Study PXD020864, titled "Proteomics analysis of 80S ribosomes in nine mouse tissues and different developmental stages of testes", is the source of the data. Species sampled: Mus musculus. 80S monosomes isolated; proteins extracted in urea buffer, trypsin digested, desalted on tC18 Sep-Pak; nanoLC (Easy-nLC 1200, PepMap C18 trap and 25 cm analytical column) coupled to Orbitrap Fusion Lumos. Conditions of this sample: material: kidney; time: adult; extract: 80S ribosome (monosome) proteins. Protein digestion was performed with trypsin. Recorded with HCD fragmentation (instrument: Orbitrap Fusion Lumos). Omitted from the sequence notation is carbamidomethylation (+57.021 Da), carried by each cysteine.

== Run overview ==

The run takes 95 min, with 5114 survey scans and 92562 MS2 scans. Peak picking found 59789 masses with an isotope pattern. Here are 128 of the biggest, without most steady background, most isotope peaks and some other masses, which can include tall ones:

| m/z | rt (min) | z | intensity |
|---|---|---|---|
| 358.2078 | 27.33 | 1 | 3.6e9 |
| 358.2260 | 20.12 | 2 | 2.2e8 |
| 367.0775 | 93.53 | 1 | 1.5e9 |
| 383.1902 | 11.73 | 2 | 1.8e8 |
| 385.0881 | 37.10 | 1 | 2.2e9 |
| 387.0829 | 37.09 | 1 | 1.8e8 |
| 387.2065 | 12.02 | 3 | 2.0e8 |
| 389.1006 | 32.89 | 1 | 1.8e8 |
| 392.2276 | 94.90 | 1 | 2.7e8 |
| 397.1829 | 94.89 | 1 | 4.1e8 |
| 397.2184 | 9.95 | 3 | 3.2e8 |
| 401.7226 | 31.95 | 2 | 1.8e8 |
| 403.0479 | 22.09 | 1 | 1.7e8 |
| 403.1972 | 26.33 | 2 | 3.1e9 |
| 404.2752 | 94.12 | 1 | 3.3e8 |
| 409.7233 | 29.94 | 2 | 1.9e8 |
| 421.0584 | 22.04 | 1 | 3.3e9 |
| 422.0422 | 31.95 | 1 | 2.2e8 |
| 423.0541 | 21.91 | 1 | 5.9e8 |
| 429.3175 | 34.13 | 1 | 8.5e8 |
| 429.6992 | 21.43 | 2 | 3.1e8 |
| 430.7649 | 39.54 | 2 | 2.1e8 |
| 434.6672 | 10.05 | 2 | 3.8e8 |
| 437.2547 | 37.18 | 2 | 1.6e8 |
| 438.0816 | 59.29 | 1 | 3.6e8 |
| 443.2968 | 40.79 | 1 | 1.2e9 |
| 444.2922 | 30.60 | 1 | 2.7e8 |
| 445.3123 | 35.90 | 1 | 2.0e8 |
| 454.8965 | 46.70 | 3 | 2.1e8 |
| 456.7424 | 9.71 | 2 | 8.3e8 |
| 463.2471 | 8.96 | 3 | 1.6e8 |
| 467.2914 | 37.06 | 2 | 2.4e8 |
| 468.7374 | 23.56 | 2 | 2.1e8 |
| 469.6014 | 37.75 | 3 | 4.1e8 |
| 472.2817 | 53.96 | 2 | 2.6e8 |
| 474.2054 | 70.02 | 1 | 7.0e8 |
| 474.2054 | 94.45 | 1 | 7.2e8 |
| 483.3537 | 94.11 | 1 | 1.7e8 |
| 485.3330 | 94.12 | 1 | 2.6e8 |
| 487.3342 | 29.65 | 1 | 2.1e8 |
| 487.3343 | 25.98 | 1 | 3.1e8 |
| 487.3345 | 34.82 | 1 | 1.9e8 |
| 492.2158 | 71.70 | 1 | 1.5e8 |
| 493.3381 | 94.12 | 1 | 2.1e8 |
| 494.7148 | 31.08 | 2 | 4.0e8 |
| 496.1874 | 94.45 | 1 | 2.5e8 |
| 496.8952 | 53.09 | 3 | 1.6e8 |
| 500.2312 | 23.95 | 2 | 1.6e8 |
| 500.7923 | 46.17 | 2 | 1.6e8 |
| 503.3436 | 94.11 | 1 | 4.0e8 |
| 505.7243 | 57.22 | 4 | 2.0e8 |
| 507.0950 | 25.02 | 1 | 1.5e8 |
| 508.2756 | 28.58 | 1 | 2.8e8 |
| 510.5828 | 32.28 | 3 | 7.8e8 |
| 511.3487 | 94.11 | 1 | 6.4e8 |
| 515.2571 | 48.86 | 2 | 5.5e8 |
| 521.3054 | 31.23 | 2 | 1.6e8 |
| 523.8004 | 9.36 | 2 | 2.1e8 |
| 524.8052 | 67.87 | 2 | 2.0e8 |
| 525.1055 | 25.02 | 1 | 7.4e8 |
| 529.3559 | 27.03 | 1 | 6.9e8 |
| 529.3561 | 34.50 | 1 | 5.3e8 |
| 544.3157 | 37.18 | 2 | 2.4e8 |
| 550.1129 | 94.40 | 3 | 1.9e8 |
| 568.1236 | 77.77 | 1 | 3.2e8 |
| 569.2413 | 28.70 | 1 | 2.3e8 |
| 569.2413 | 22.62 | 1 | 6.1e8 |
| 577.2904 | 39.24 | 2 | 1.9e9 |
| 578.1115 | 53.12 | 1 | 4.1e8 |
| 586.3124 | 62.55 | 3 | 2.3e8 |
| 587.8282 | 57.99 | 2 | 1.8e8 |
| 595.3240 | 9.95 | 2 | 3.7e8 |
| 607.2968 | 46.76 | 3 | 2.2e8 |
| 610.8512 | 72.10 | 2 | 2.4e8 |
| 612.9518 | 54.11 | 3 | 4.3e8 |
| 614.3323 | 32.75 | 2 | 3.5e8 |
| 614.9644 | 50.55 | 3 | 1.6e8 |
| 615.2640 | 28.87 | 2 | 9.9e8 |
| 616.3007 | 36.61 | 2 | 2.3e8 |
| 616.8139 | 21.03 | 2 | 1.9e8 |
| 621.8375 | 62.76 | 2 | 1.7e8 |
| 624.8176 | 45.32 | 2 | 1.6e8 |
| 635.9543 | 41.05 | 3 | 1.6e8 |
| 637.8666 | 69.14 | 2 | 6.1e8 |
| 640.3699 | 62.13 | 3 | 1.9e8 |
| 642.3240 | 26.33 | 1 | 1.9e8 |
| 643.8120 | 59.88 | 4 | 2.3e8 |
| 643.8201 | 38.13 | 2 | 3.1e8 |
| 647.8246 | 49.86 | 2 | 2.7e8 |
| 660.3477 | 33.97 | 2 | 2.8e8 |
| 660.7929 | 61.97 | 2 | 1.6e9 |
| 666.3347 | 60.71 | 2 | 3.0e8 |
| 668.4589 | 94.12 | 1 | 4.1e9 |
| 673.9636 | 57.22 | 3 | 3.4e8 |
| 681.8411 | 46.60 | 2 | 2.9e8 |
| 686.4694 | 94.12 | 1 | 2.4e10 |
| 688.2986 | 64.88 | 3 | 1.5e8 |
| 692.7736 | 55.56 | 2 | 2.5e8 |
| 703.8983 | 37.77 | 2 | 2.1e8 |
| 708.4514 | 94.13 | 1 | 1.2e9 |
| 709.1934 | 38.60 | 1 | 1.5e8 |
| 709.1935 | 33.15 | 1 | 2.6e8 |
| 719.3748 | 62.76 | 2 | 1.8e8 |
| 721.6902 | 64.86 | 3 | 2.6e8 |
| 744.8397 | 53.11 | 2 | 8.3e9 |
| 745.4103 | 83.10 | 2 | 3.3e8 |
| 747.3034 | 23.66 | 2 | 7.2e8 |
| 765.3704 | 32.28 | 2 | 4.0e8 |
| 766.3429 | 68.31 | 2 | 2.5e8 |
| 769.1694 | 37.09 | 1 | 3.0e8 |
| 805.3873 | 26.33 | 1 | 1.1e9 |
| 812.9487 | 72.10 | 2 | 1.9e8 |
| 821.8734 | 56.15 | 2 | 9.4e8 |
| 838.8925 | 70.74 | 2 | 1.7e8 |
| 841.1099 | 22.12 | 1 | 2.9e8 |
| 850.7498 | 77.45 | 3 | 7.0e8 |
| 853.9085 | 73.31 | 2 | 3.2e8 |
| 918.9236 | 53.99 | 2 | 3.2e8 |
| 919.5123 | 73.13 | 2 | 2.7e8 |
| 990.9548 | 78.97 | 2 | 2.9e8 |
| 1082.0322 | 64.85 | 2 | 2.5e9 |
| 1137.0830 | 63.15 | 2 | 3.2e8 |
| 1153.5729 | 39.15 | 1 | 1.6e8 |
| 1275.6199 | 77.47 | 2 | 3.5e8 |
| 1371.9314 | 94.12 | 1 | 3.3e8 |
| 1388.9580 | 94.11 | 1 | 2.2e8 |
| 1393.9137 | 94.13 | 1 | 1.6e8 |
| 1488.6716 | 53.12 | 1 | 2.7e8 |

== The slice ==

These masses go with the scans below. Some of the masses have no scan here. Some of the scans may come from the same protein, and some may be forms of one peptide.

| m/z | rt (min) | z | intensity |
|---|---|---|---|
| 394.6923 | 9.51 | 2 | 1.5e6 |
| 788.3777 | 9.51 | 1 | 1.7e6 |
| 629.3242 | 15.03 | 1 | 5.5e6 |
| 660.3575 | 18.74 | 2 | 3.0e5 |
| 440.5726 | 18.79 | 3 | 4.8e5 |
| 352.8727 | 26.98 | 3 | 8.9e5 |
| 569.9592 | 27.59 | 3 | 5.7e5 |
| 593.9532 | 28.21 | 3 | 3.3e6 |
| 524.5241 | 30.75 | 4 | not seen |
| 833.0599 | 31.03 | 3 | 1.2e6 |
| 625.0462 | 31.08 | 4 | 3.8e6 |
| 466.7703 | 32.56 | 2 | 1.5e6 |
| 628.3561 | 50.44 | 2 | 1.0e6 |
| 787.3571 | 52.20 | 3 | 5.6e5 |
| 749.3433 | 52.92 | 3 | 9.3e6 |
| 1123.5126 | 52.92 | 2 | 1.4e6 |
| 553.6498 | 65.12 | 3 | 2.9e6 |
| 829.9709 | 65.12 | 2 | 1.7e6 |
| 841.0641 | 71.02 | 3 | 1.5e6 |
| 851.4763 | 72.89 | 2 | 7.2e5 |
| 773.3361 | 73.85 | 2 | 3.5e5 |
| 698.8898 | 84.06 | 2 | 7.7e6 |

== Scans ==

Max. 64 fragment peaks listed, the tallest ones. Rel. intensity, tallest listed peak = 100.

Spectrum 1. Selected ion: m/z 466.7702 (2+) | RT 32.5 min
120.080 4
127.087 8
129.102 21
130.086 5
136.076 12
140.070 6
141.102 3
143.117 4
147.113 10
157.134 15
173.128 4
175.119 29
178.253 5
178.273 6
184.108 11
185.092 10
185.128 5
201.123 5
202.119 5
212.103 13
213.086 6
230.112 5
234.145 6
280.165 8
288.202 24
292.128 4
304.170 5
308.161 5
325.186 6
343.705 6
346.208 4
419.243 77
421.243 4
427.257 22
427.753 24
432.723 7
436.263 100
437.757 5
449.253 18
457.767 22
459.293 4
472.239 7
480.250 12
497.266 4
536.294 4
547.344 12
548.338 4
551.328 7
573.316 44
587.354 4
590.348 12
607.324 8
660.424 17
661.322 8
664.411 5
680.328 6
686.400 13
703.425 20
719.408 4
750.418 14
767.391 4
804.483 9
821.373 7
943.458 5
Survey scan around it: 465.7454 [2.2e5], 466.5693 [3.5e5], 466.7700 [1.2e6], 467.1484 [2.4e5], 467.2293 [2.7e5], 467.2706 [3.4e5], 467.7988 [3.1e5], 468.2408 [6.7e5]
Proposed sequence: QTLK(+43.01)MIR (90%)
From: Large ribosomal subunit protein eL30 (Rpl30, P62889)
Explained peaks:
120.080 4 none
127.087 8 none
129.102 21 none
130.086 5 none
136.076 12 none
140.070 6 none
141.102 3 none
143.117 4 none
147.113 10 none
157.134 15 none
173.128 4 none
175.119 29 y1
178.253 5 none
178.273 6 none
184.108 11 none
185.092 10 none
185.128 5 none
201.123 5 none
202.119 5 a2
212.103 13 b2-H2O
213.086 6 b2-NH3
230.112 5 b2
234.145 6 none
280.165 8 none
288.202 24 y2
292.128 4 none
304.170 5 none
308.161 5 none
325.186 6 b3-H2O
343.705 6 y5-NH3^2
346.208 4 none
419.243 77 y3
421.243 4 none
427.257 22 none
427.753 24 none
432.723 7 none
436.263 100 none
437.757 5 none
449.253 18 none
457.767 22 precursor-H2O^2
459.293 4 none
472.239 7 none
480.250 12 none
497.266 4 b4-NH3
536.294 4 none
547.344 12 none
548.338 4 none
551.328 7 none
573.316 44 y4-NH3
587.354 4 none
590.348 12 y4
607.324 8 none
660.424 17 none
661.322 8 none
664.411 5 none
680.328 6 none
686.400 13 y5-NH3
703.425 20 y5
719.408 4 none
750.418 14 none
767.391 4 none
804.483 9 y6
821.373 7 none
943.458 5 none

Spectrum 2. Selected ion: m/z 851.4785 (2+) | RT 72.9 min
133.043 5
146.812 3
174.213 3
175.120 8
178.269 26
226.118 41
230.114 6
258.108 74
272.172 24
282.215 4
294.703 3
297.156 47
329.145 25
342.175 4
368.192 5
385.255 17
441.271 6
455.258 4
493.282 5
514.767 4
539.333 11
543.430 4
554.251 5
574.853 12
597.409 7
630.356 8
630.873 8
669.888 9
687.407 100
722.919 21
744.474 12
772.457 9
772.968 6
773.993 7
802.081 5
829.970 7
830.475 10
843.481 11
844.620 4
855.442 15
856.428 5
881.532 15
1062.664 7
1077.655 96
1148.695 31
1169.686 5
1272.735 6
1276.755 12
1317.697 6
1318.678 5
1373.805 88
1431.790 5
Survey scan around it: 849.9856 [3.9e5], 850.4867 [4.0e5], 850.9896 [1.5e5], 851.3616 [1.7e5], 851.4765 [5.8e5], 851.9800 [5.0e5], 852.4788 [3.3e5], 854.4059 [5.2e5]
Proposed sequence: (+43.01)-DVAPQAPVHFLVIPR (80%)
From: Adenosine 5'-monophosphoramidase HINT2 (Hint2, Q9D0S9), if the peptide is right
Explained peaks:
133.043 5 none
146.812 3 none
174.213 3 none
175.120 8 y1
178.269 26 none
226.118 41 int(PQ)
230.114 6 a2
258.108 74 b2
272.172 24 y2
282.215 4 none
294.703 3 none
297.156 47 int(APQ)
329.145 25 b3
342.175 4 none
368.192 5 int(APQA)
385.255 17 y3
441.271 6 y7^2
455.258 4 none
493.282 5 none
514.767 4 none
539.333 11 y9^2
543.430 4 none
554.251 5 b5
574.853 12 y10^2
597.409 7 y5
630.356 8 y11-NH3^2
630.873 8 none
669.888 9 none
687.407 100 y12^2
722.919 21 y13^2
744.474 12 y6
772.457 9 y14^2
772.968 6 none
773.993 7 none
802.081 5 none
829.970 7 none
830.475 10 none
843.481 11 none
844.620 4 none
855.442 15 none
856.428 5 none
881.532 15 y7
1062.664 7 none
1077.655 96 y9
1148.695 31 y10
1169.686 5 none
1272.735 6 none
1276.755 12 y11
1317.697 6 b12
1318.678 5 none
1373.805 88 y12
1431.790 5 none

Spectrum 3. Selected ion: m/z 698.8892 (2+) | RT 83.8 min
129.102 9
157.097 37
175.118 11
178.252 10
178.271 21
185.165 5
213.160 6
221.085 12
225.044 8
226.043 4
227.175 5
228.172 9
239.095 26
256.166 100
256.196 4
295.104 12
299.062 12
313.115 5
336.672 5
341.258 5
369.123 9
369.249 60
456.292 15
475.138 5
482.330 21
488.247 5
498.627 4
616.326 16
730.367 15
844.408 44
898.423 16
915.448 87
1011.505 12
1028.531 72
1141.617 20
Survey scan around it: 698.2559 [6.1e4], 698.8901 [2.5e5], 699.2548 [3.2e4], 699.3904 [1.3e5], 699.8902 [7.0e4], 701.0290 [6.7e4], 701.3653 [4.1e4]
Proposed sequence: (+43.01)-LVILANNCPALR (90%)
From: Large ribosomal subunit protein eL30 (Rpl30, P62889)
Explained peaks:
129.102 9 a1
157.097 37 b1
175.118 11 y1
178.252 10 none
178.271 21 none
185.165 5 int(VI-CO)
213.160 6 int(VI)
221.085 12 none
225.044 8 none
226.043 4 none
227.175 5 int(IL)
228.172 9 a2
239.095 26 none
256.166 100 b2
256.196 4 none
295.104 12 none
299.062 12 none
313.115 5 none
336.672 5 none
341.258 5 a3
369.123 9 none
369.249 60 b3
456.292 15 y4
475.138 5 none
482.330 21 b4
488.247 5 none
498.627 4 none
616.326 16 y5
730.367 15 y6
844.408 44 y7
898.423 16 y8-NH3
915.448 87 y8
1011.505 12 y9-NH3
1028.531 72 y9
1141.617 20 y10

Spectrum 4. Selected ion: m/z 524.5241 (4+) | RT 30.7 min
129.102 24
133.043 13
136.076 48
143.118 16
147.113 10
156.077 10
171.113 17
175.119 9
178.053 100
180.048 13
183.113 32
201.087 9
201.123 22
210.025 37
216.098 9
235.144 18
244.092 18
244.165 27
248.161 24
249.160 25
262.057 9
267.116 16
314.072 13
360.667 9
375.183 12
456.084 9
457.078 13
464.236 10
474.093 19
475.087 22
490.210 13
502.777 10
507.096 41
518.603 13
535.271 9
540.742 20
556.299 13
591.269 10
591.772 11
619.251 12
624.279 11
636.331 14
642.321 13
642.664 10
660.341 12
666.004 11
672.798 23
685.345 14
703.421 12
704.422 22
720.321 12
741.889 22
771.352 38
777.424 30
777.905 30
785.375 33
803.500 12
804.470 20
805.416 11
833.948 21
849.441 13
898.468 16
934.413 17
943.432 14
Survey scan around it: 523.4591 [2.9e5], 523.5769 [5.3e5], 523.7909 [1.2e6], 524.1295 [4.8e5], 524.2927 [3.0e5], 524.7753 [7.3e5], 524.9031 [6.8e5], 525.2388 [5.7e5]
Proposed sequence: VAEELALEQAKKESEHQR (90%)
From: MICOS complex subunit Mic19 (Chchd3, Q9CRB9)
Explained peaks:
129.102 24 none
133.043 13 none
136.076 48 none
143.118 16 a2
147.113 10 none
156.077 10 none
171.113 17 b2
175.119 9 y1
178.053 100 none
180.048 13 none
183.113 32 none
201.087 9 none
201.123 22 none
210.025 37 none
216.098 9 none
235.144 18 none
244.092 18 none
244.165 27 none
248.161 24 none
249.160 25 none
262.057 9 none
267.116 16 none
314.072 13 none
360.667 9 none
375.183 12 none
456.084 9 none
457.078 13 none
464.236 10 none
474.093 19 none
475.087 22 none
490.210 13 none
502.777 10 none
507.096 41 none
518.603 13 y13^3
535.271 9 none
540.742 20 none
556.299 13 y14^3
591.269 10 none
591.772 11 none
619.251 12 none
624.279 11 none
636.331 14 none
642.321 13 y16^3
642.664 10 none
660.341 12 none
666.004 11 y17^3
672.798 23 none
685.345 14 y11^2
703.421 12 none
704.422 22 none
720.321 12 none
741.889 22 y12^2
771.352 38 none
777.424 30 none
777.905 30 none
785.375 33 none
803.500 12 none
804.470 20 none
805.416 11 none
833.948 21 y14^2
849.441 13 none
898.468 16 y15^2
934.413 17 none
943.432 14 none

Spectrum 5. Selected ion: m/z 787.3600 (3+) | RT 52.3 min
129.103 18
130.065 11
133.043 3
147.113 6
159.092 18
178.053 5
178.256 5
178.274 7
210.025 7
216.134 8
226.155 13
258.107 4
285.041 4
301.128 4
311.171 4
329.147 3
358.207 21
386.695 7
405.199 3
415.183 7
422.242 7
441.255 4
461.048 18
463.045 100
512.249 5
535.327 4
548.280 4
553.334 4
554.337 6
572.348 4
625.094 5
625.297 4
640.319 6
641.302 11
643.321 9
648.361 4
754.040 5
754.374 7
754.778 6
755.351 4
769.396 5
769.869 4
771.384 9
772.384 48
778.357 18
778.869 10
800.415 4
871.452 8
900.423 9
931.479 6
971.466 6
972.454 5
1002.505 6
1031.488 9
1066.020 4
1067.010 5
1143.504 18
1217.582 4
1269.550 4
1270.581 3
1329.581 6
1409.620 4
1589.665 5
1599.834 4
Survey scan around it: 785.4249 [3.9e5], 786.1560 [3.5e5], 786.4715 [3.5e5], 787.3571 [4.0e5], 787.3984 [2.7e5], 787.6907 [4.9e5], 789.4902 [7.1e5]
Proposed sequence: HYQTIQEAGDWCVPSTEPKN (99%)
From: [Pyruvate dehydrogenase (acetyl-transferring)] kinase isozyme 2, mitochondrial (Pdk2, Q9JK42)
Explained peaks:
129.103 18 none
130.065 11 none
133.043 3 imm. C(cam)
147.113 6 none
159.092 18 imm. W
178.053 5 none
178.256 5 none
178.274 7 none
210.025 7 none
216.134 8 none
226.155 13 none
258.107 4 int(EAG)
285.041 4 none
301.128 4 b2
311.171 4 none
329.147 3 int(QEA)
358.207 21 y3
386.695 7 y7^2
405.199 3 none
415.183 7 int(PSTE)
422.242 7 none
441.255 4 none
461.048 18 none
463.045 100 none
512.249 5 none
535.327 4 none
548.280 4 none
553.334 4 none
554.337 6 none
572.348 4 none
625.094 5 none
625.297 4 b5-H2O
640.319 6 none
641.302 11 none
643.321 9 b5
648.361 4 none
754.040 5 none
754.374 7 y7-H2O
754.778 6 none
755.351 4 y7-NH3
769.396 5 none
769.869 4 none
771.384 9 b6
772.384 48 y7
778.357 18 none
778.869 10 none
800.415 4 none
871.452 8 y8
900.423 9 b7
931.479 6 none
971.466 6 b8
972.454 5 none
1002.505 6 none
1031.488 9 y9
1066.020 4 none
1067.010 5 none
1143.504 18 b10
1217.582 4 y10
1269.550 4 none
1270.581 3 none
1329.581 6 b11
1409.620 4 none
1589.665 5 y14
1599.834 4 none

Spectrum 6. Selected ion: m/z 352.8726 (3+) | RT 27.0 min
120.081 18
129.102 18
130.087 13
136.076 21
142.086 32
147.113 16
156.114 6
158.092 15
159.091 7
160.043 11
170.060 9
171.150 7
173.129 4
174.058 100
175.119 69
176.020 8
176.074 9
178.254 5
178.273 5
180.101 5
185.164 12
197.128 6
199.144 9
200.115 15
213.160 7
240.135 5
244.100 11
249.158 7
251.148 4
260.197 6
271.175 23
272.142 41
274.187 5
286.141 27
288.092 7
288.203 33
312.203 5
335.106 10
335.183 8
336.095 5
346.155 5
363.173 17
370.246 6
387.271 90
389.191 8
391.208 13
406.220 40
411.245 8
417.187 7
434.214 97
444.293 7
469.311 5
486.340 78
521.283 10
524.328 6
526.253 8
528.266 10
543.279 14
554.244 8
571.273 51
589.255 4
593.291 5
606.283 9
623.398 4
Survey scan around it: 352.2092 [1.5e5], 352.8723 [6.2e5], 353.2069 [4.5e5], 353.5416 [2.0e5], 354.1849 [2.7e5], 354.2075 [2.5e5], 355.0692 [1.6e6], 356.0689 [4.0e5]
Proposed sequence: (+43.01)-RYAHVVLR (90%)
From: Small ribosomal subunit protein uS13 (Rps18, P62270)
Explained peaks:
120.081 18 none
129.102 18 none
130.087 13 none
136.076 21 imm. Y
142.086 32 none
147.113 16 none
156.114 6 none
158.092 15 y1-NH3
159.091 7 none
160.043 11 none
170.060 9 none
171.150 7 int(VV-CO)
173.129 4 none
174.058 100 none
175.119 69 y1
176.020 8 none
176.074 9 none
178.254 5 none
178.273 5 none
180.101 5 none
185.164 12 int(VL-CO)
197.128 6 none
199.144 9 int(VV)
200.115 15 b1
213.160 7 int(VL)
240.135 5 none
244.100 11 none
249.158 7 none
251.148 4 none
260.197 6 none
271.175 23 y2-NH3
272.142 41 none
274.187 5 none
286.141 27 b4^2
288.092 7 none
288.203 33 y2
312.203 5 y5^2
335.106 10 none
335.183 8 a2
336.095 5 none
346.155 5 b2-NH3
363.173 17 none
370.246 6 y3-NH3
387.271 90 y3
389.191 8 none
391.208 13 none
406.220 40 a3
411.245 8 none
417.187 7 b3-NH3
434.214 97 b3
444.293 7 none
469.311 5 y4-NH3
486.340 78 y4
521.283 10 none
524.328 6 none
526.253 8 none
528.266 10 none
543.279 14 a4
554.244 8 b4-NH3
571.273 51 b4
589.255 4 none
593.291 5 none
606.283 9 none
623.398 4 y5

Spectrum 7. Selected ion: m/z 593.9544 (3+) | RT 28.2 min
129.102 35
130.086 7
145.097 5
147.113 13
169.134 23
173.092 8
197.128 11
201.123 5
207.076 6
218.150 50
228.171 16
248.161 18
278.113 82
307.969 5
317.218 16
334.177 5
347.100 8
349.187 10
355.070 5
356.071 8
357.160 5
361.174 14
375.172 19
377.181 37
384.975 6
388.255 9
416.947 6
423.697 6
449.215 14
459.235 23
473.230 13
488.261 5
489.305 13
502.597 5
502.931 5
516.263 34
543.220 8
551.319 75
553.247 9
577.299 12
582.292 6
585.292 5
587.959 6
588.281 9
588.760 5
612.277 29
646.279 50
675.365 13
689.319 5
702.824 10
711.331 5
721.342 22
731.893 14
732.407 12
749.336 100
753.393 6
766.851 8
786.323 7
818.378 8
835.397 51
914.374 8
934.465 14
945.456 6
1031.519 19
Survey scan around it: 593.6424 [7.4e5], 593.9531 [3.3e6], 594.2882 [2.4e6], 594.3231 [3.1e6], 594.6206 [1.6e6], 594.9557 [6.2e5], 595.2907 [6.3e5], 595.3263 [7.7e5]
Proposed sequence: RYEYHPVCADLQTK (99%)
From: MICOS complex subunit Mic19 (Chchd3, Q9CRB9)
Explained peaks:
129.102 35 y1-H2O
130.086 7 y1-NH3
145.097 5 none
147.113 13 y1
169.134 23 int(PV-CO)
173.092 8 none
197.128 11 int(PV)
201.123 5 none
207.076 6 none
218.150 50 none
228.171 16 none
248.161 18 y2
278.113 82 none
307.969 5 none
317.218 16 none
334.177 5 none
347.100 8 int(CAD)
349.187 10 none
355.070 5 none
356.071 8 none
357.160 5 int(PVC)
361.174 14 none
375.172 19 b5^2
377.181 37 none
384.975 6 none
388.255 9 none
416.947 6 none
423.697 6 b6^2
449.215 14 b3
459.235 23 none
473.230 13 b7^2
488.261 5 none
489.305 13 y4
502.597 5 none
502.931 5 none
516.263 34 y9^2
543.220 8 int(PVCAD)
551.319 75 none
553.247 9 b8^2
577.299 12 none
582.292 6 none
585.292 5 none
587.959 6 none
588.281 9 precursor-NH3^3
588.760 5 none
612.277 29 b4
646.279 50 b10^2
675.365 13 y6
689.319 5 none
702.824 10 b11^2
711.331 5 none
721.342 22 a5
731.893 14 none
732.407 12 none
749.336 100 b5
753.393 6 none
766.851 8 b12^2
786.323 7 none
818.378 8 y7-NH3
835.397 51 y7
914.374 8 none
934.465 14 y8
945.456 6 b7
1031.519 19 y9

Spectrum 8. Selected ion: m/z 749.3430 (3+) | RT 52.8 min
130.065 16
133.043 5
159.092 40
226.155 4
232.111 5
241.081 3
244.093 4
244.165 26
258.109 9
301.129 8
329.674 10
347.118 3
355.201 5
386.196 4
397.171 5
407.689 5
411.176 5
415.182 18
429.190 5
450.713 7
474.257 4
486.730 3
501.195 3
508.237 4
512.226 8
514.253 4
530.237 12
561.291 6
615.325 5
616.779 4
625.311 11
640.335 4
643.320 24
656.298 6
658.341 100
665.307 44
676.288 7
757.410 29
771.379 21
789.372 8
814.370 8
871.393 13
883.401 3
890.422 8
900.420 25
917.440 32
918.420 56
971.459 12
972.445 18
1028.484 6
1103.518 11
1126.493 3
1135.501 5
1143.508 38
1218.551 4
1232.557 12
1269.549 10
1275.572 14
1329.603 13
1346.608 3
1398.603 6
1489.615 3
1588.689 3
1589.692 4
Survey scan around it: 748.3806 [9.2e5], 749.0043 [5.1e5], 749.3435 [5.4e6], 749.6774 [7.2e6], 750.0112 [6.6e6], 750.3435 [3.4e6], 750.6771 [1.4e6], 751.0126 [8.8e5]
Against scan 5, this peptide measures about 114.05 Da lighter. Shared peaks include that scan's b2, b5, b6, b7, b8, b10 and b11. Shifted by that mass, divided by the ion's charge: that scan's y7 to 658.341 (y6 here), y7^2 to 329.674 (y6^2 here), y8 to 757.410 (y7 here), y9 to 917.440 (y8 here), y10 to 1103.518 (y9 here).
Proposed sequence: HYQTIQEAGDWCVPSTEPK (99%)
From: [Pyruvate dehydrogenase (acetyl-transferring)] kinase isozyme 2, mitochondrial (Pdk2, Q9JK42)
Explained peaks:
130.065 16 none
133.043 5 imm. C(cam)
159.092 40 imm. W
226.155 4 y2-H2O
232.111 5 none
241.081 3 none
244.093 4 int(AGD)
244.165 26 y2
258.109 9 int(QE)
301.129 8 b2
329.674 10 y6^2
347.118 3 int(WC)
355.201 5 y3-H2O
386.196 4 b6^2
397.171 5 none
407.689 5 none
411.176 5 b3-H2O
415.182 18 int(PSTE)
429.190 5 b3
450.713 7 b7^2
474.257 4 y4
486.730 3 none
501.195 3 none
508.237 4 none
512.226 8 b4-H2O
514.253 4 none
530.237 12 b4
561.291 6 y5
615.325 5 a5
616.779 4 none
625.311 11 b5-H2O
640.335 4 y6-H2O
643.320 24 b5
656.298 6 b11-H2O^2
658.341 100 y6
665.307 44 none
676.288 7 none
757.410 29 y7
771.379 21 b6
789.372 8 none
814.370 8 none
871.393 13 none
883.401 3 b7-NH3
890.422 8 none
900.420 25 b7
917.440 32 y8
918.420 56 none
971.459 12 b8
972.445 18 none
1028.484 6 b9
1103.518 11 y9
1126.493 3 b10-NH3
1135.501 5 none
1143.508 38 b10
1218.551 4 y10
1232.557 12 none
1269.549 10 none
1275.572 14 y11
1329.603 13 b11
1346.608 3 y12
1398.603 6 none
1489.615 3 b12
1588.689 3 b13
1589.692 4 b13+i

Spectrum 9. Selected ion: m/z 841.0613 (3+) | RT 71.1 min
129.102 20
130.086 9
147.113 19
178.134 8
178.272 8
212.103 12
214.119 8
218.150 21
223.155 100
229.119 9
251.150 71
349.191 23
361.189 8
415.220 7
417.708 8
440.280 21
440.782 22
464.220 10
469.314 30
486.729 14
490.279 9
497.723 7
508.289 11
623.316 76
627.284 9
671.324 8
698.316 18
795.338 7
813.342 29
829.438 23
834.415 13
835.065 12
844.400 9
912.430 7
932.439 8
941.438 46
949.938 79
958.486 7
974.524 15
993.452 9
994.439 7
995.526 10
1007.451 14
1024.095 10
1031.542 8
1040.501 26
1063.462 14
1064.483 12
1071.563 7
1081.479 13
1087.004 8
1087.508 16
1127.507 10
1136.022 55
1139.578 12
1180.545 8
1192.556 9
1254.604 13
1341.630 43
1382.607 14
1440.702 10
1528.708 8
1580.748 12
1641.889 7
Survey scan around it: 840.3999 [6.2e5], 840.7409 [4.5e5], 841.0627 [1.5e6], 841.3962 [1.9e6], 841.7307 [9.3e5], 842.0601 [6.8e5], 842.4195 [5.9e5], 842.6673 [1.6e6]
Proposed sequence: HIGSIDPNCSVSDVVKDAYDMAK (99%)
From: [Pyruvate dehydrogenase (acetyl-transferring)] kinase isozyme 2, mitochondrial (Pdk2, Q9JK42)
Explained peaks:
129.102 20 y1-H2O
130.086 9 y1-NH3
147.113 19 y1
178.134 8 none
178.272 8 none
212.103 12 int(PN)
214.119 8 none
218.150 21 y2
223.155 100 a2
229.119 9 int(ID)
251.150 71 b2
349.191 23 y3
361.189 8 none
415.220 7 none
417.708 8 b8^2
440.280 21 none
440.782 22 none
464.220 10 y4
469.314 30 none
486.729 14 none
490.279 9 b5-H2O
497.723 7 b9^2
508.289 11 b5
623.316 76 b6
627.284 9 y5
671.324 8 y12^2
698.316 18 y6
795.338 7 y7-H2O
813.342 29 y7
829.438 23 none
834.415 13 b8
835.065 12 precursor-H2O^3
844.400 9 y15^2
912.430 7 b17^2
932.439 8 none
941.438 46 y8
949.938 79 y17^2
958.486 7 none
974.524 15 none
993.452 9 none
994.439 7 b9
995.526 10 none
1007.451 14 y18^2
1024.095 10 none
1031.542 8 none
1040.501 26 y9
1063.462 14 b10-H2O
1064.483 12 none
1071.563 7 none
1081.479 13 b10
1087.004 8 b20^2
1087.508 16 b20^2+i
1127.507 10 y21-NH3^2
1136.022 55 y21^2
1139.578 12 y10
1180.545 8 b11
1192.556 9 y22^2
1254.604 13 y11
1341.630 43 y12
1382.607 14 b13
1440.702 10 y13
1528.708 8 none
1580.748 12 b15
1641.889 7 none

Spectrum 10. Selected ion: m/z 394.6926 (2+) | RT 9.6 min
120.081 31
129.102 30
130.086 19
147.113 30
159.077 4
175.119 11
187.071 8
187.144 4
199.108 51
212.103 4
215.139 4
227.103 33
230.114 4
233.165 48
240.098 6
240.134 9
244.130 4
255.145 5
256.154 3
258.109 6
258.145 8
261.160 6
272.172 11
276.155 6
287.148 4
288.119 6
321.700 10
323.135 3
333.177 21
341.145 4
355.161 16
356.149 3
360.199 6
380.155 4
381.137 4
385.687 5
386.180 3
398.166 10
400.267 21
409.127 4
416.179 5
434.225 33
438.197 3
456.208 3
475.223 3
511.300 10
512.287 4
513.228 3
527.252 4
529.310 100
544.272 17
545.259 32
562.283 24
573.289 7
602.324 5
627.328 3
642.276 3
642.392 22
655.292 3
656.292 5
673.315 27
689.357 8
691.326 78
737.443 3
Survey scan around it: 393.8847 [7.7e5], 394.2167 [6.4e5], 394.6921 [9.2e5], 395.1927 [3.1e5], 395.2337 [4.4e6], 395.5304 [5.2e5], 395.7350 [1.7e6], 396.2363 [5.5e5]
Proposed sequence: PEQTGEK (99%)
From: Large ribosomal subunit protein eL30 (Rpl30, P62889)
Explained peaks:
120.081 31 none
129.102 30 y1-H2O
130.086 19 y1-NH3
147.113 30 y1
159.077 4 int(TG)
175.119 11 none
187.071 8 int(GE)
187.144 4 none
199.108 51 a2
212.103 4 int(QT-H2O)
215.139 4 none
227.103 33 b2
230.114 4 int(QT)
233.165 48 none
240.098 6 int(EQ-H2O)
240.134 9 none
244.130 4 none
255.145 5 none
256.154 3 none
258.109 6 int(EQ)
258.145 8 y2-H2O
261.160 6 none
272.172 11 none
276.155 6 y2
287.148 4 none
288.119 6 int(TGE)
321.700 10 none
323.135 3 none
333.177 21 y3
341.145 4 none
355.161 16 b3
356.149 3 none
360.199 6 none
380.155 4 none
381.137 4 none
385.687 5 precursor-H2O^2
386.180 3 precursor-NH3^2
398.166 10 none
400.267 21 none
409.127 4 none
416.179 5 int(EQTG)
434.225 33 y4
438.197 3 b4-H2O
456.208 3 b4
475.223 3 none
511.300 10 none
512.287 4 none
513.228 3 b5
527.252 4 none
529.310 100 none
544.272 17 y5-H2O
545.259 32 y5-NH3
562.283 24 y5
573.289 7 none
602.324 5 none
627.328 3 none
642.276 3 b6
642.392 22 none
655.292 3 none
656.292 5 none
673.315 27 y6-H2O
689.357 8 none
691.326 78 y6
737.443 3 none

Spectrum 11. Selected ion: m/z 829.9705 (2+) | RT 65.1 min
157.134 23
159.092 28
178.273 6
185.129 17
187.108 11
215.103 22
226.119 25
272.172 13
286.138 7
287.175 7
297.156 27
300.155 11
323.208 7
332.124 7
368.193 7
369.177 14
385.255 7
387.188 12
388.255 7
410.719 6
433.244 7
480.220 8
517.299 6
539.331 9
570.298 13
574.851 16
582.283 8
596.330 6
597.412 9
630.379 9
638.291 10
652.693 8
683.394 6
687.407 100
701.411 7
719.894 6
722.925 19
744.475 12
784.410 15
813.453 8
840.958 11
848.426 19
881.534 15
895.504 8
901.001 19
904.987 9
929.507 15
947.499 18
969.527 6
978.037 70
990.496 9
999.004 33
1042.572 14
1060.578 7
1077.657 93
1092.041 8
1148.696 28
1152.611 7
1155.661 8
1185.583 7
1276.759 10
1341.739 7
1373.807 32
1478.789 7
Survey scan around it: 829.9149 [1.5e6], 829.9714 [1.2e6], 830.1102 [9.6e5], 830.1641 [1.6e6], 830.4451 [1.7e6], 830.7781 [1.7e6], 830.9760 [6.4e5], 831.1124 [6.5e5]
Proposed sequence: DVAPQAPVHFLVIPR (99%)
From: Adenosine 5'-monophosphoramidase HINT2 (Hint2, Q9D0S9)
Explained peaks:
157.134 23 none
159.092 28 none
178.273 6 none
185.129 17 none
187.108 11 a2
215.103 22 b2
226.119 25 int(PQ)
272.172 13 y2
286.138 7 b3
287.175 7 none
297.156 27 int(APQ)
300.155 11 none
323.208 7 none
332.124 7 none
368.193 7 int(APQA)
369.177 14 none
385.255 7 y3
387.188 12 none
388.255 7 none
410.719 6 none
433.244 7 none
480.220 8 none
517.299 6 none
539.331 9 y9^2
570.298 13 none
574.851 16 y10^2
582.283 8 b6
596.330 6 none
597.412 9 y5
630.379 9 none
638.291 10 none
652.693 8 none
683.394 6 none
687.407 100 y12^2
701.411 7 none
719.894 6 none
722.925 19 y13^2
744.475 12 y6
784.410 15 none
813.453 8 none
840.958 11 none
848.426 19 none
881.534 15 y7
895.504 8 none
901.001 19 none
904.987 9 none
929.507 15 none
947.499 18 none
969.527 6 none
978.037 70 none
990.496 9 none
999.004 33 none
1042.572 14 none
1060.578 7 none
1077.657 93 y9
1092.041 8 none
1148.696 28 y10
1152.611 7 none
1155.661 8 none
1185.583 7 none
1276.759 10 y11
1341.739 7 none
1373.807 32 y12
1478.789 7 none

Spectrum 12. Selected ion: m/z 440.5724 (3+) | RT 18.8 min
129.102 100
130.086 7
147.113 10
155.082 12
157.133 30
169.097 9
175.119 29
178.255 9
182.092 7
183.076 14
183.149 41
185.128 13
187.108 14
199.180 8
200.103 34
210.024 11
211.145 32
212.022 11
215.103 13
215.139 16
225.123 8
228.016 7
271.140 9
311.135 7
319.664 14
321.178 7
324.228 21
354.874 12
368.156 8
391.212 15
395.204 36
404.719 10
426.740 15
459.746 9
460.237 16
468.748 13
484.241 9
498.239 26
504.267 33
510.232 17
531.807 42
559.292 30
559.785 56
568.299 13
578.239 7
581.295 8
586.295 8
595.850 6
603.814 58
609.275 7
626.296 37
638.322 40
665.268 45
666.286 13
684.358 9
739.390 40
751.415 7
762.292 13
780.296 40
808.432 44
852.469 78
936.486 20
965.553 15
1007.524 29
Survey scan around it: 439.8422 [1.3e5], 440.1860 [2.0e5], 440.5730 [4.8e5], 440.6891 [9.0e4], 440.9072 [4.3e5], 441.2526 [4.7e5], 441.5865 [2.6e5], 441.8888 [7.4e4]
Proposed sequence: IAQAQGLKDGYR (99%)
From: Adenosine 5'-monophosphoramidase HINT2 (Hint2, Q9D0S9)
Explained peaks:
129.102 100 none
130.086 7 none
147.113 10 none
155.082 12 none
157.133 30 a2
169.097 9 none
175.119 29 y1
178.255 9 none
182.092 7 none
183.076 14 none
183.149 41 none
185.128 13 b2
187.108 14 none
199.180 8 none
200.103 34 none
210.024 11 none
211.145 32 none
212.022 11 none
215.103 13 none
215.139 16 none
225.123 8 none
228.016 7 none
271.140 9 int(AQA)
311.135 7 none
319.664 14 y5^2
321.178 7 none
324.228 21 none
354.874 12 none
368.156 8 none
391.212 15 none
395.204 36 y3
404.719 10 y7^2
426.740 15 none
459.746 9 y8-H2O^2
460.237 16 y8-NH3^2
468.748 13 y8^2
484.241 9 none
498.239 26 none
504.267 33 y9^2
510.232 17 y4
531.807 42 none
559.292 30 y10-H2O^2
559.785 56 y10-NH3^2
568.299 13 y10^2
578.239 7 none
581.295 8 none
586.295 8 none
595.850 6 none
603.814 58 y11^2
609.275 7 none
626.296 37 none
638.322 40 y5
665.268 45 none
666.286 13 none
684.358 9 none
739.390 40 none
751.415 7 y6
762.292 13 none
780.296 40 none
808.432 44 y7
852.469 78 none
936.486 20 y8
965.553 15 none
1007.524 29 y9
Apparently also in the isolation window: MKPILLQGHER (3+), giving y4 498.239, y5 626.296, y6 739.390, y7 852.469, y8 965.553

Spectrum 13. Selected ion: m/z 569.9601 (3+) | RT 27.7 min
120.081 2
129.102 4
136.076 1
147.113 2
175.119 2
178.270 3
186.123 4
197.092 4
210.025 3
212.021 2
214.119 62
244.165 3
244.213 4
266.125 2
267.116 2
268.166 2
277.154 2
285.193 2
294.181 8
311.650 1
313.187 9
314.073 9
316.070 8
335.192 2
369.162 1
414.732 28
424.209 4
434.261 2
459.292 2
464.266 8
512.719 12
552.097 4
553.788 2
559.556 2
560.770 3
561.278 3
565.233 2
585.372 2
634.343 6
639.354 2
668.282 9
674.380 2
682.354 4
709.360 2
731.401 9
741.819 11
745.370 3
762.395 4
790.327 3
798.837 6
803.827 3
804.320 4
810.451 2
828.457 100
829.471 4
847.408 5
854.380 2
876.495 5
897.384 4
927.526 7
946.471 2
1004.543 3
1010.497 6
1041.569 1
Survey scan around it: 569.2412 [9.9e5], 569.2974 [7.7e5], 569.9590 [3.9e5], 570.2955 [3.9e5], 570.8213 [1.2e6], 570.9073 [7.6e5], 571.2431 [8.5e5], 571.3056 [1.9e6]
Proposed sequence: SVHHALSDVQAEVSTK (90%)
From: Multimerin-2 (Mmrn2, A6H6E2)
Explained peaks:
120.081 2 none
129.102 4 y1-H2O
136.076 1 none
147.113 2 y1
175.119 2 none
178.270 3 none
186.123 4 none
197.092 4 none
210.025 3 none
212.021 2 none
214.119 62 none
244.165 3 none
244.213 4 none
266.125 2 none
267.116 2 none
268.166 2 none
277.154 2 none
285.193 2 none
294.181 8 none
311.650 1 none
313.187 9 none
314.073 9 none
316.070 8 none
335.192 2 y3
369.162 1 none
414.732 28 none
424.209 4 b8^2
434.261 2 y4
459.292 2 none
464.266 8 none
512.719 12 none
552.097 4 none
553.788 2 none
559.556 2 none
560.770 3 none
561.278 3 none
565.233 2 none
585.372 2 none
634.343 6 y6
639.354 2 none
668.282 9 none
674.380 2 none
682.354 4 none
709.360 2 none
731.401 9 none
741.819 11 none
745.370 3 y7-NH3
762.395 4 y7
790.327 3 none
798.837 6 none
803.827 3 none
804.320 4 none
810.451 2 none
828.457 100 none
829.471 4 none
847.408 5 b8
854.380 2 none
876.495 5 none
897.384 4 none
927.526 7 none
946.471 2 b9
1004.543 3 none
1010.497 6 none
1041.569 1 none
Apparently also in the isolation window: VNVPGSQAQLK (2+), giving b2 214.119, b3 313.187, y4 459.292, y6 674.380, b7 682.354, y7 731.401, y8 828.457, y9 927.526, y10 1041.569

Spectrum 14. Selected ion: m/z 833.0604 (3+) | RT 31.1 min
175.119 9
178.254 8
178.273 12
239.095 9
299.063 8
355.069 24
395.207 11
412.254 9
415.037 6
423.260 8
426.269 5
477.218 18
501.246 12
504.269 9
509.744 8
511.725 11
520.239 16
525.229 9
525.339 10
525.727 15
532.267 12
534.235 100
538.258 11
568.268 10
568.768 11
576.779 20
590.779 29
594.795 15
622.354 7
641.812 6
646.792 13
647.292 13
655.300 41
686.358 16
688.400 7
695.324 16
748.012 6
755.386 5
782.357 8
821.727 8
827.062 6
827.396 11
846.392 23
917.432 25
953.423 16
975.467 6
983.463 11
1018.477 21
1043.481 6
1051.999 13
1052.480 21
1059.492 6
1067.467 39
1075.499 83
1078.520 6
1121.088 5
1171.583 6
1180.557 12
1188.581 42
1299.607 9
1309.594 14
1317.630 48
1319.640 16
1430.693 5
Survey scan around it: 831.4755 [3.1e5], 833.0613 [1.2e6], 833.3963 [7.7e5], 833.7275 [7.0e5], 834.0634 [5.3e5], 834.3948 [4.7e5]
Proposed sequence: TGVHHYSGNNIELGTACGKYYR (99%)
From: Large ribosomal subunit protein eL30 (Rpl30, P62889)
Explained peaks:
175.119 9 y1
178.254 8 none
178.273 12 none
239.095 9 none
299.063 8 none
355.069 24 none
395.207 11 b4
412.254 9 none
415.037 6 none
423.260 8 none
426.269 5 none
477.218 18 b9^2
501.246 12 y3
504.269 9 a5
509.744 8 y8^2
511.725 11 none
520.239 16 none
525.229 9 b10-H2O^2
525.339 10 none
525.727 15 b10-NH3^2
532.267 12 b5
534.235 100 b10^2
538.258 11 y9^2
568.268 10 none
568.768 11 none
576.779 20 none
590.779 29 b11^2
594.795 15 y10^2
622.354 7 none
641.812 6 none
646.792 13 b12-NH3^2
647.292 13 b12-NH3^2+i
655.300 41 b12^2
686.358 16 y5
688.400 7 none
695.324 16 b6
748.012 6 none
755.386 5 none
782.357 8 b7
821.727 8 none
827.062 6 precursor-H2O^3
827.396 11 precursor-NH3^3
846.392 23 y6
917.432 25 y7
953.423 16 b9
975.467 6 none
983.463 11 y17^2
1018.477 21 y8
1043.481 6 y18-NH3^2
1051.999 13 y18^2
1052.480 21 none
1059.492 6 none
1067.467 39 b10
1075.499 83 y9
1078.520 6 none
1121.088 5 none
1171.583 6 none
1180.557 12 b11
1188.581 42 y10
1299.607 9 y11-H2O
1309.594 14 b12
1317.630 48 y11
1319.640 16 none
1430.693 5 y12

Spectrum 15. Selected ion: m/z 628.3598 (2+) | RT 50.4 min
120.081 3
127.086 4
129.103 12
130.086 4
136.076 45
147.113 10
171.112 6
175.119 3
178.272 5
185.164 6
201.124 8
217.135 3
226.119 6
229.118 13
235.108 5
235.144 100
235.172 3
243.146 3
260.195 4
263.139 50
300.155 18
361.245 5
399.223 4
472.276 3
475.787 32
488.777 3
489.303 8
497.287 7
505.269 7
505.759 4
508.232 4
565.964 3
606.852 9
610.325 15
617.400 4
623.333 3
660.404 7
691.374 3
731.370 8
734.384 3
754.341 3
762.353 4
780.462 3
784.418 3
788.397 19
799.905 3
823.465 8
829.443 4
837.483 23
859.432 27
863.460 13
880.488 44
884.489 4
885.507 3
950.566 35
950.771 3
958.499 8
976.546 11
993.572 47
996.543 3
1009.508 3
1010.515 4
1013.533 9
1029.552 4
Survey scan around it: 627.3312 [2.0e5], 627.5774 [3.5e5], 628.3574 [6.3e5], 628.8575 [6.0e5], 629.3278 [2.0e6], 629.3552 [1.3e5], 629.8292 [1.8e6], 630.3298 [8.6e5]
Proposed sequence: YVLGYK(+43.01)QTLK (90%)
From: Large ribosomal subunit protein eL30 (Rpl30, P62889)
Explained peaks:
120.081 3 none
127.086 4 none
129.103 12 y1-H2O
130.086 4 y1-NH3
136.076 45 imm. Y
147.113 10 y1
171.112 6 int(LG)
175.119 3 none
178.272 5 none
185.164 6 none
201.124 8 none
217.135 3 none
226.119 6 none
229.118 13 none
235.108 5 none
235.144 100 a2
235.172 3 none
243.146 3 none
260.195 4 y2
263.139 50 b2
300.155 18 none
361.245 5 y3
399.223 4 none
472.276 3 y4-NH3
475.787 32 none
488.777 3 y8-NH3^2
489.303 8 y4
497.287 7 y8^2
505.269 7 none
505.759 4 none
508.232 4 none
565.964 3 none
606.852 9 none
610.325 15 none
617.400 4 none
623.333 3 none
660.404 7 y5
691.374 3 none
731.370 8 none
734.384 3 none
754.341 3 none
762.353 4 none
780.462 3 none
784.418 3 none
788.397 19 none
799.905 3 none
823.465 8 y6
829.443 4 none
837.483 23 none
859.432 27 none
863.460 13 y7-NH3
880.488 44 y7
884.489 4 none
885.507 3 none
950.566 35 none
950.771 3 none
958.499 8 none
976.546 11 y8-NH3
993.572 47 y8
996.543 3 none
1009.508 3 none
1010.515 4 none
1013.533 9 none
1029.552 4 none

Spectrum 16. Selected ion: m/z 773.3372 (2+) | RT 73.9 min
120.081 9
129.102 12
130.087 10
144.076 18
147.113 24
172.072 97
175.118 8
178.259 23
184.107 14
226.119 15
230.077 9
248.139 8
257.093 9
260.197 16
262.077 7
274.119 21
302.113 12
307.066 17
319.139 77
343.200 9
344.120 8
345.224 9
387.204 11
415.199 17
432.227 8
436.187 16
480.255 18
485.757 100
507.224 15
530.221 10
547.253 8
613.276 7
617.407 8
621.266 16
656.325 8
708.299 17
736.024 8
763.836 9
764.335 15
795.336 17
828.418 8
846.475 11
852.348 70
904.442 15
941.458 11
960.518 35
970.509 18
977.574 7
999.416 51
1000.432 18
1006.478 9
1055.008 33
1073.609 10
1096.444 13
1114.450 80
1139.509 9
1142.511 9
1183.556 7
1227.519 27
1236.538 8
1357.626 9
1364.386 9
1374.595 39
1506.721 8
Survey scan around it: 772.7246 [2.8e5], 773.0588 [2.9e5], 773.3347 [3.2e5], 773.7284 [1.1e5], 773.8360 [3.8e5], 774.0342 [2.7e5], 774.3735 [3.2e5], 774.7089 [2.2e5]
Proposed sequence: (+43.01)-QFLDFGSSNACEK (85%)
From: [Pyruvate dehydrogenase (acetyl-transferring)] kinase isozyme 2, mitochondrial (Pdk2, Q9JK42)
Explained peaks:
120.081 9 imm. F
129.102 12 y1-H2O
130.087 10 y1-NH3
144.076 18 a1
147.113 24 y1
172.072 97 b1
175.118 8 none
178.259 23 none
184.107 14 none
226.119 15 none
230.077 9 none
248.139 8 none
257.093 9 none
260.197 16 none
262.077 7 none
274.119 21 none
302.113 12 b2-NH3
307.066 17 none
319.139 77 b2
343.200 9 none
344.120 8 none
345.224 9 none
387.204 11 none
415.199 17 b3-NH3
432.227 8 b3
436.187 16 y3
480.255 18 none
485.757 100 none
507.224 15 y4
530.221 10 b4-NH3
547.253 8 b4
613.276 7 none
617.407 8 none
621.266 16 y5
656.325 8 none
708.299 17 y6
736.024 8 none
763.836 9 none
764.335 15 precursor-H2O^2
795.336 17 y7
828.418 8 none
846.475 11 none
852.348 70 y8
904.442 15 none
941.458 11 none
960.518 35 none
970.509 18 none
977.574 7 none
999.416 51 y9
1000.432 18 none
1006.478 9 none
1055.008 33 none
1073.609 10 none
1096.444 13 y10-H2O
1114.450 80 y10
1139.509 9 none
1142.511 9 none
1183.556 7 none
1227.519 27 y11
1236.538 8 none
1357.626 9 none
1364.386 9 none
1374.595 39 y12
1506.721 8 none

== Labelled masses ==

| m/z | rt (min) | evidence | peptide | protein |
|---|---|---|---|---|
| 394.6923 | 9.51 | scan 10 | PEQTGEK | Rpl30 |
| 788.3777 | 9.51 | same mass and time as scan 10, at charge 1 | PEQTGEK | Rpl30 |
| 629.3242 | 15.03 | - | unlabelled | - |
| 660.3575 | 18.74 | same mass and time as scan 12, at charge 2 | IAQAQGLKDGYR | Hint2 |
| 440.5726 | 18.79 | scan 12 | IAQAQGLKDGYR | Hint2 |
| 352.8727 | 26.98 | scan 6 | (+43.01)-RYAHVVLR | Rps18 |
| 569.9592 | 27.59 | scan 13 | SVHHALSDVQAEVSTK | Mmrn2 |
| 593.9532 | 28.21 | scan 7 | RYEYHPVCADLQTK | Chchd3 |
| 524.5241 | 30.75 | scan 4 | VAEELALEQAKKESEHQR | Chchd3 |
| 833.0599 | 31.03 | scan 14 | TGVHHYSGNNIELGTACGKYYR | Rpl30 |
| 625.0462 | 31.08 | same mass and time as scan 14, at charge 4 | TGVHHYSGNNIELGTACGKYYR | Rpl30 |
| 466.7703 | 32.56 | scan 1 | QTLK(+43.01)MIR | Rpl30 |
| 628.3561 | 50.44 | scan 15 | YVLGYK(+43.01)QTLK | Rpl30 |
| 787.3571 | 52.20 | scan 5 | HYQTIQEAGDWCVPSTEPKN | Pdk2 |
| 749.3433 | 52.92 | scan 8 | HYQTIQEAGDWCVPSTEPK | Pdk2 |
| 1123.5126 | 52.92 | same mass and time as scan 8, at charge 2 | HYQTIQEAGDWCVPSTEPK | Pdk2 |
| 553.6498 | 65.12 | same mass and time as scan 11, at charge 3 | DVAPQAPVHFLVIPR | Hint2 |
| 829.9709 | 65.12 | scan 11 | DVAPQAPVHFLVIPR | Hint2 |
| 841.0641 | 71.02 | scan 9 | HIGSIDPNCSVSDVVKDAYDMAK | Pdk2 |
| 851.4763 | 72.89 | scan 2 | (+43.01)-DVAPQAPVHFLVIPR (uncertain) | Hint2, if the peptide is right |
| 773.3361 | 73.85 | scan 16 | (+43.01)-QFLDFGSSNACEK | Pdk2 |
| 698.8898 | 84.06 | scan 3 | (+43.01)-LVILANNCPALR | Rpl30 |

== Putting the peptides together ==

- Scans 1, 3, 10, 14 and 15: 5 peptides of Large ribosomal subunit protein eL30 (Rpl30, P62889). These scans cover residues 27-39, 45-56, 69-90 and 109-115 of its 115 residues.
- Scans 4 and 7: 2 peptides of MICOS complex subunit Mic19 (Chchd3, Q9CRB9). These scans cover residues 66-83 and 176-189 of its 227 residues.
- Scans 5, 8, 9 and 16: 4 peptides of [Pyruvate dehydrogenase (acetyl-transferring)] kinase isozyme 2, mitochondrial (Pdk2, Q9JK42). These scans cover residues 35-47, 187-209 and 381-400 of its 407 residues.
- Scans 11 and 12: 2 peptides of Adenosine 5'-monophosphoramidase HINT2 (Hint2, Q9D0S9). These scans cover residues 80-94 and 121-132 of its 163 residues. Scan 2 may belong here too.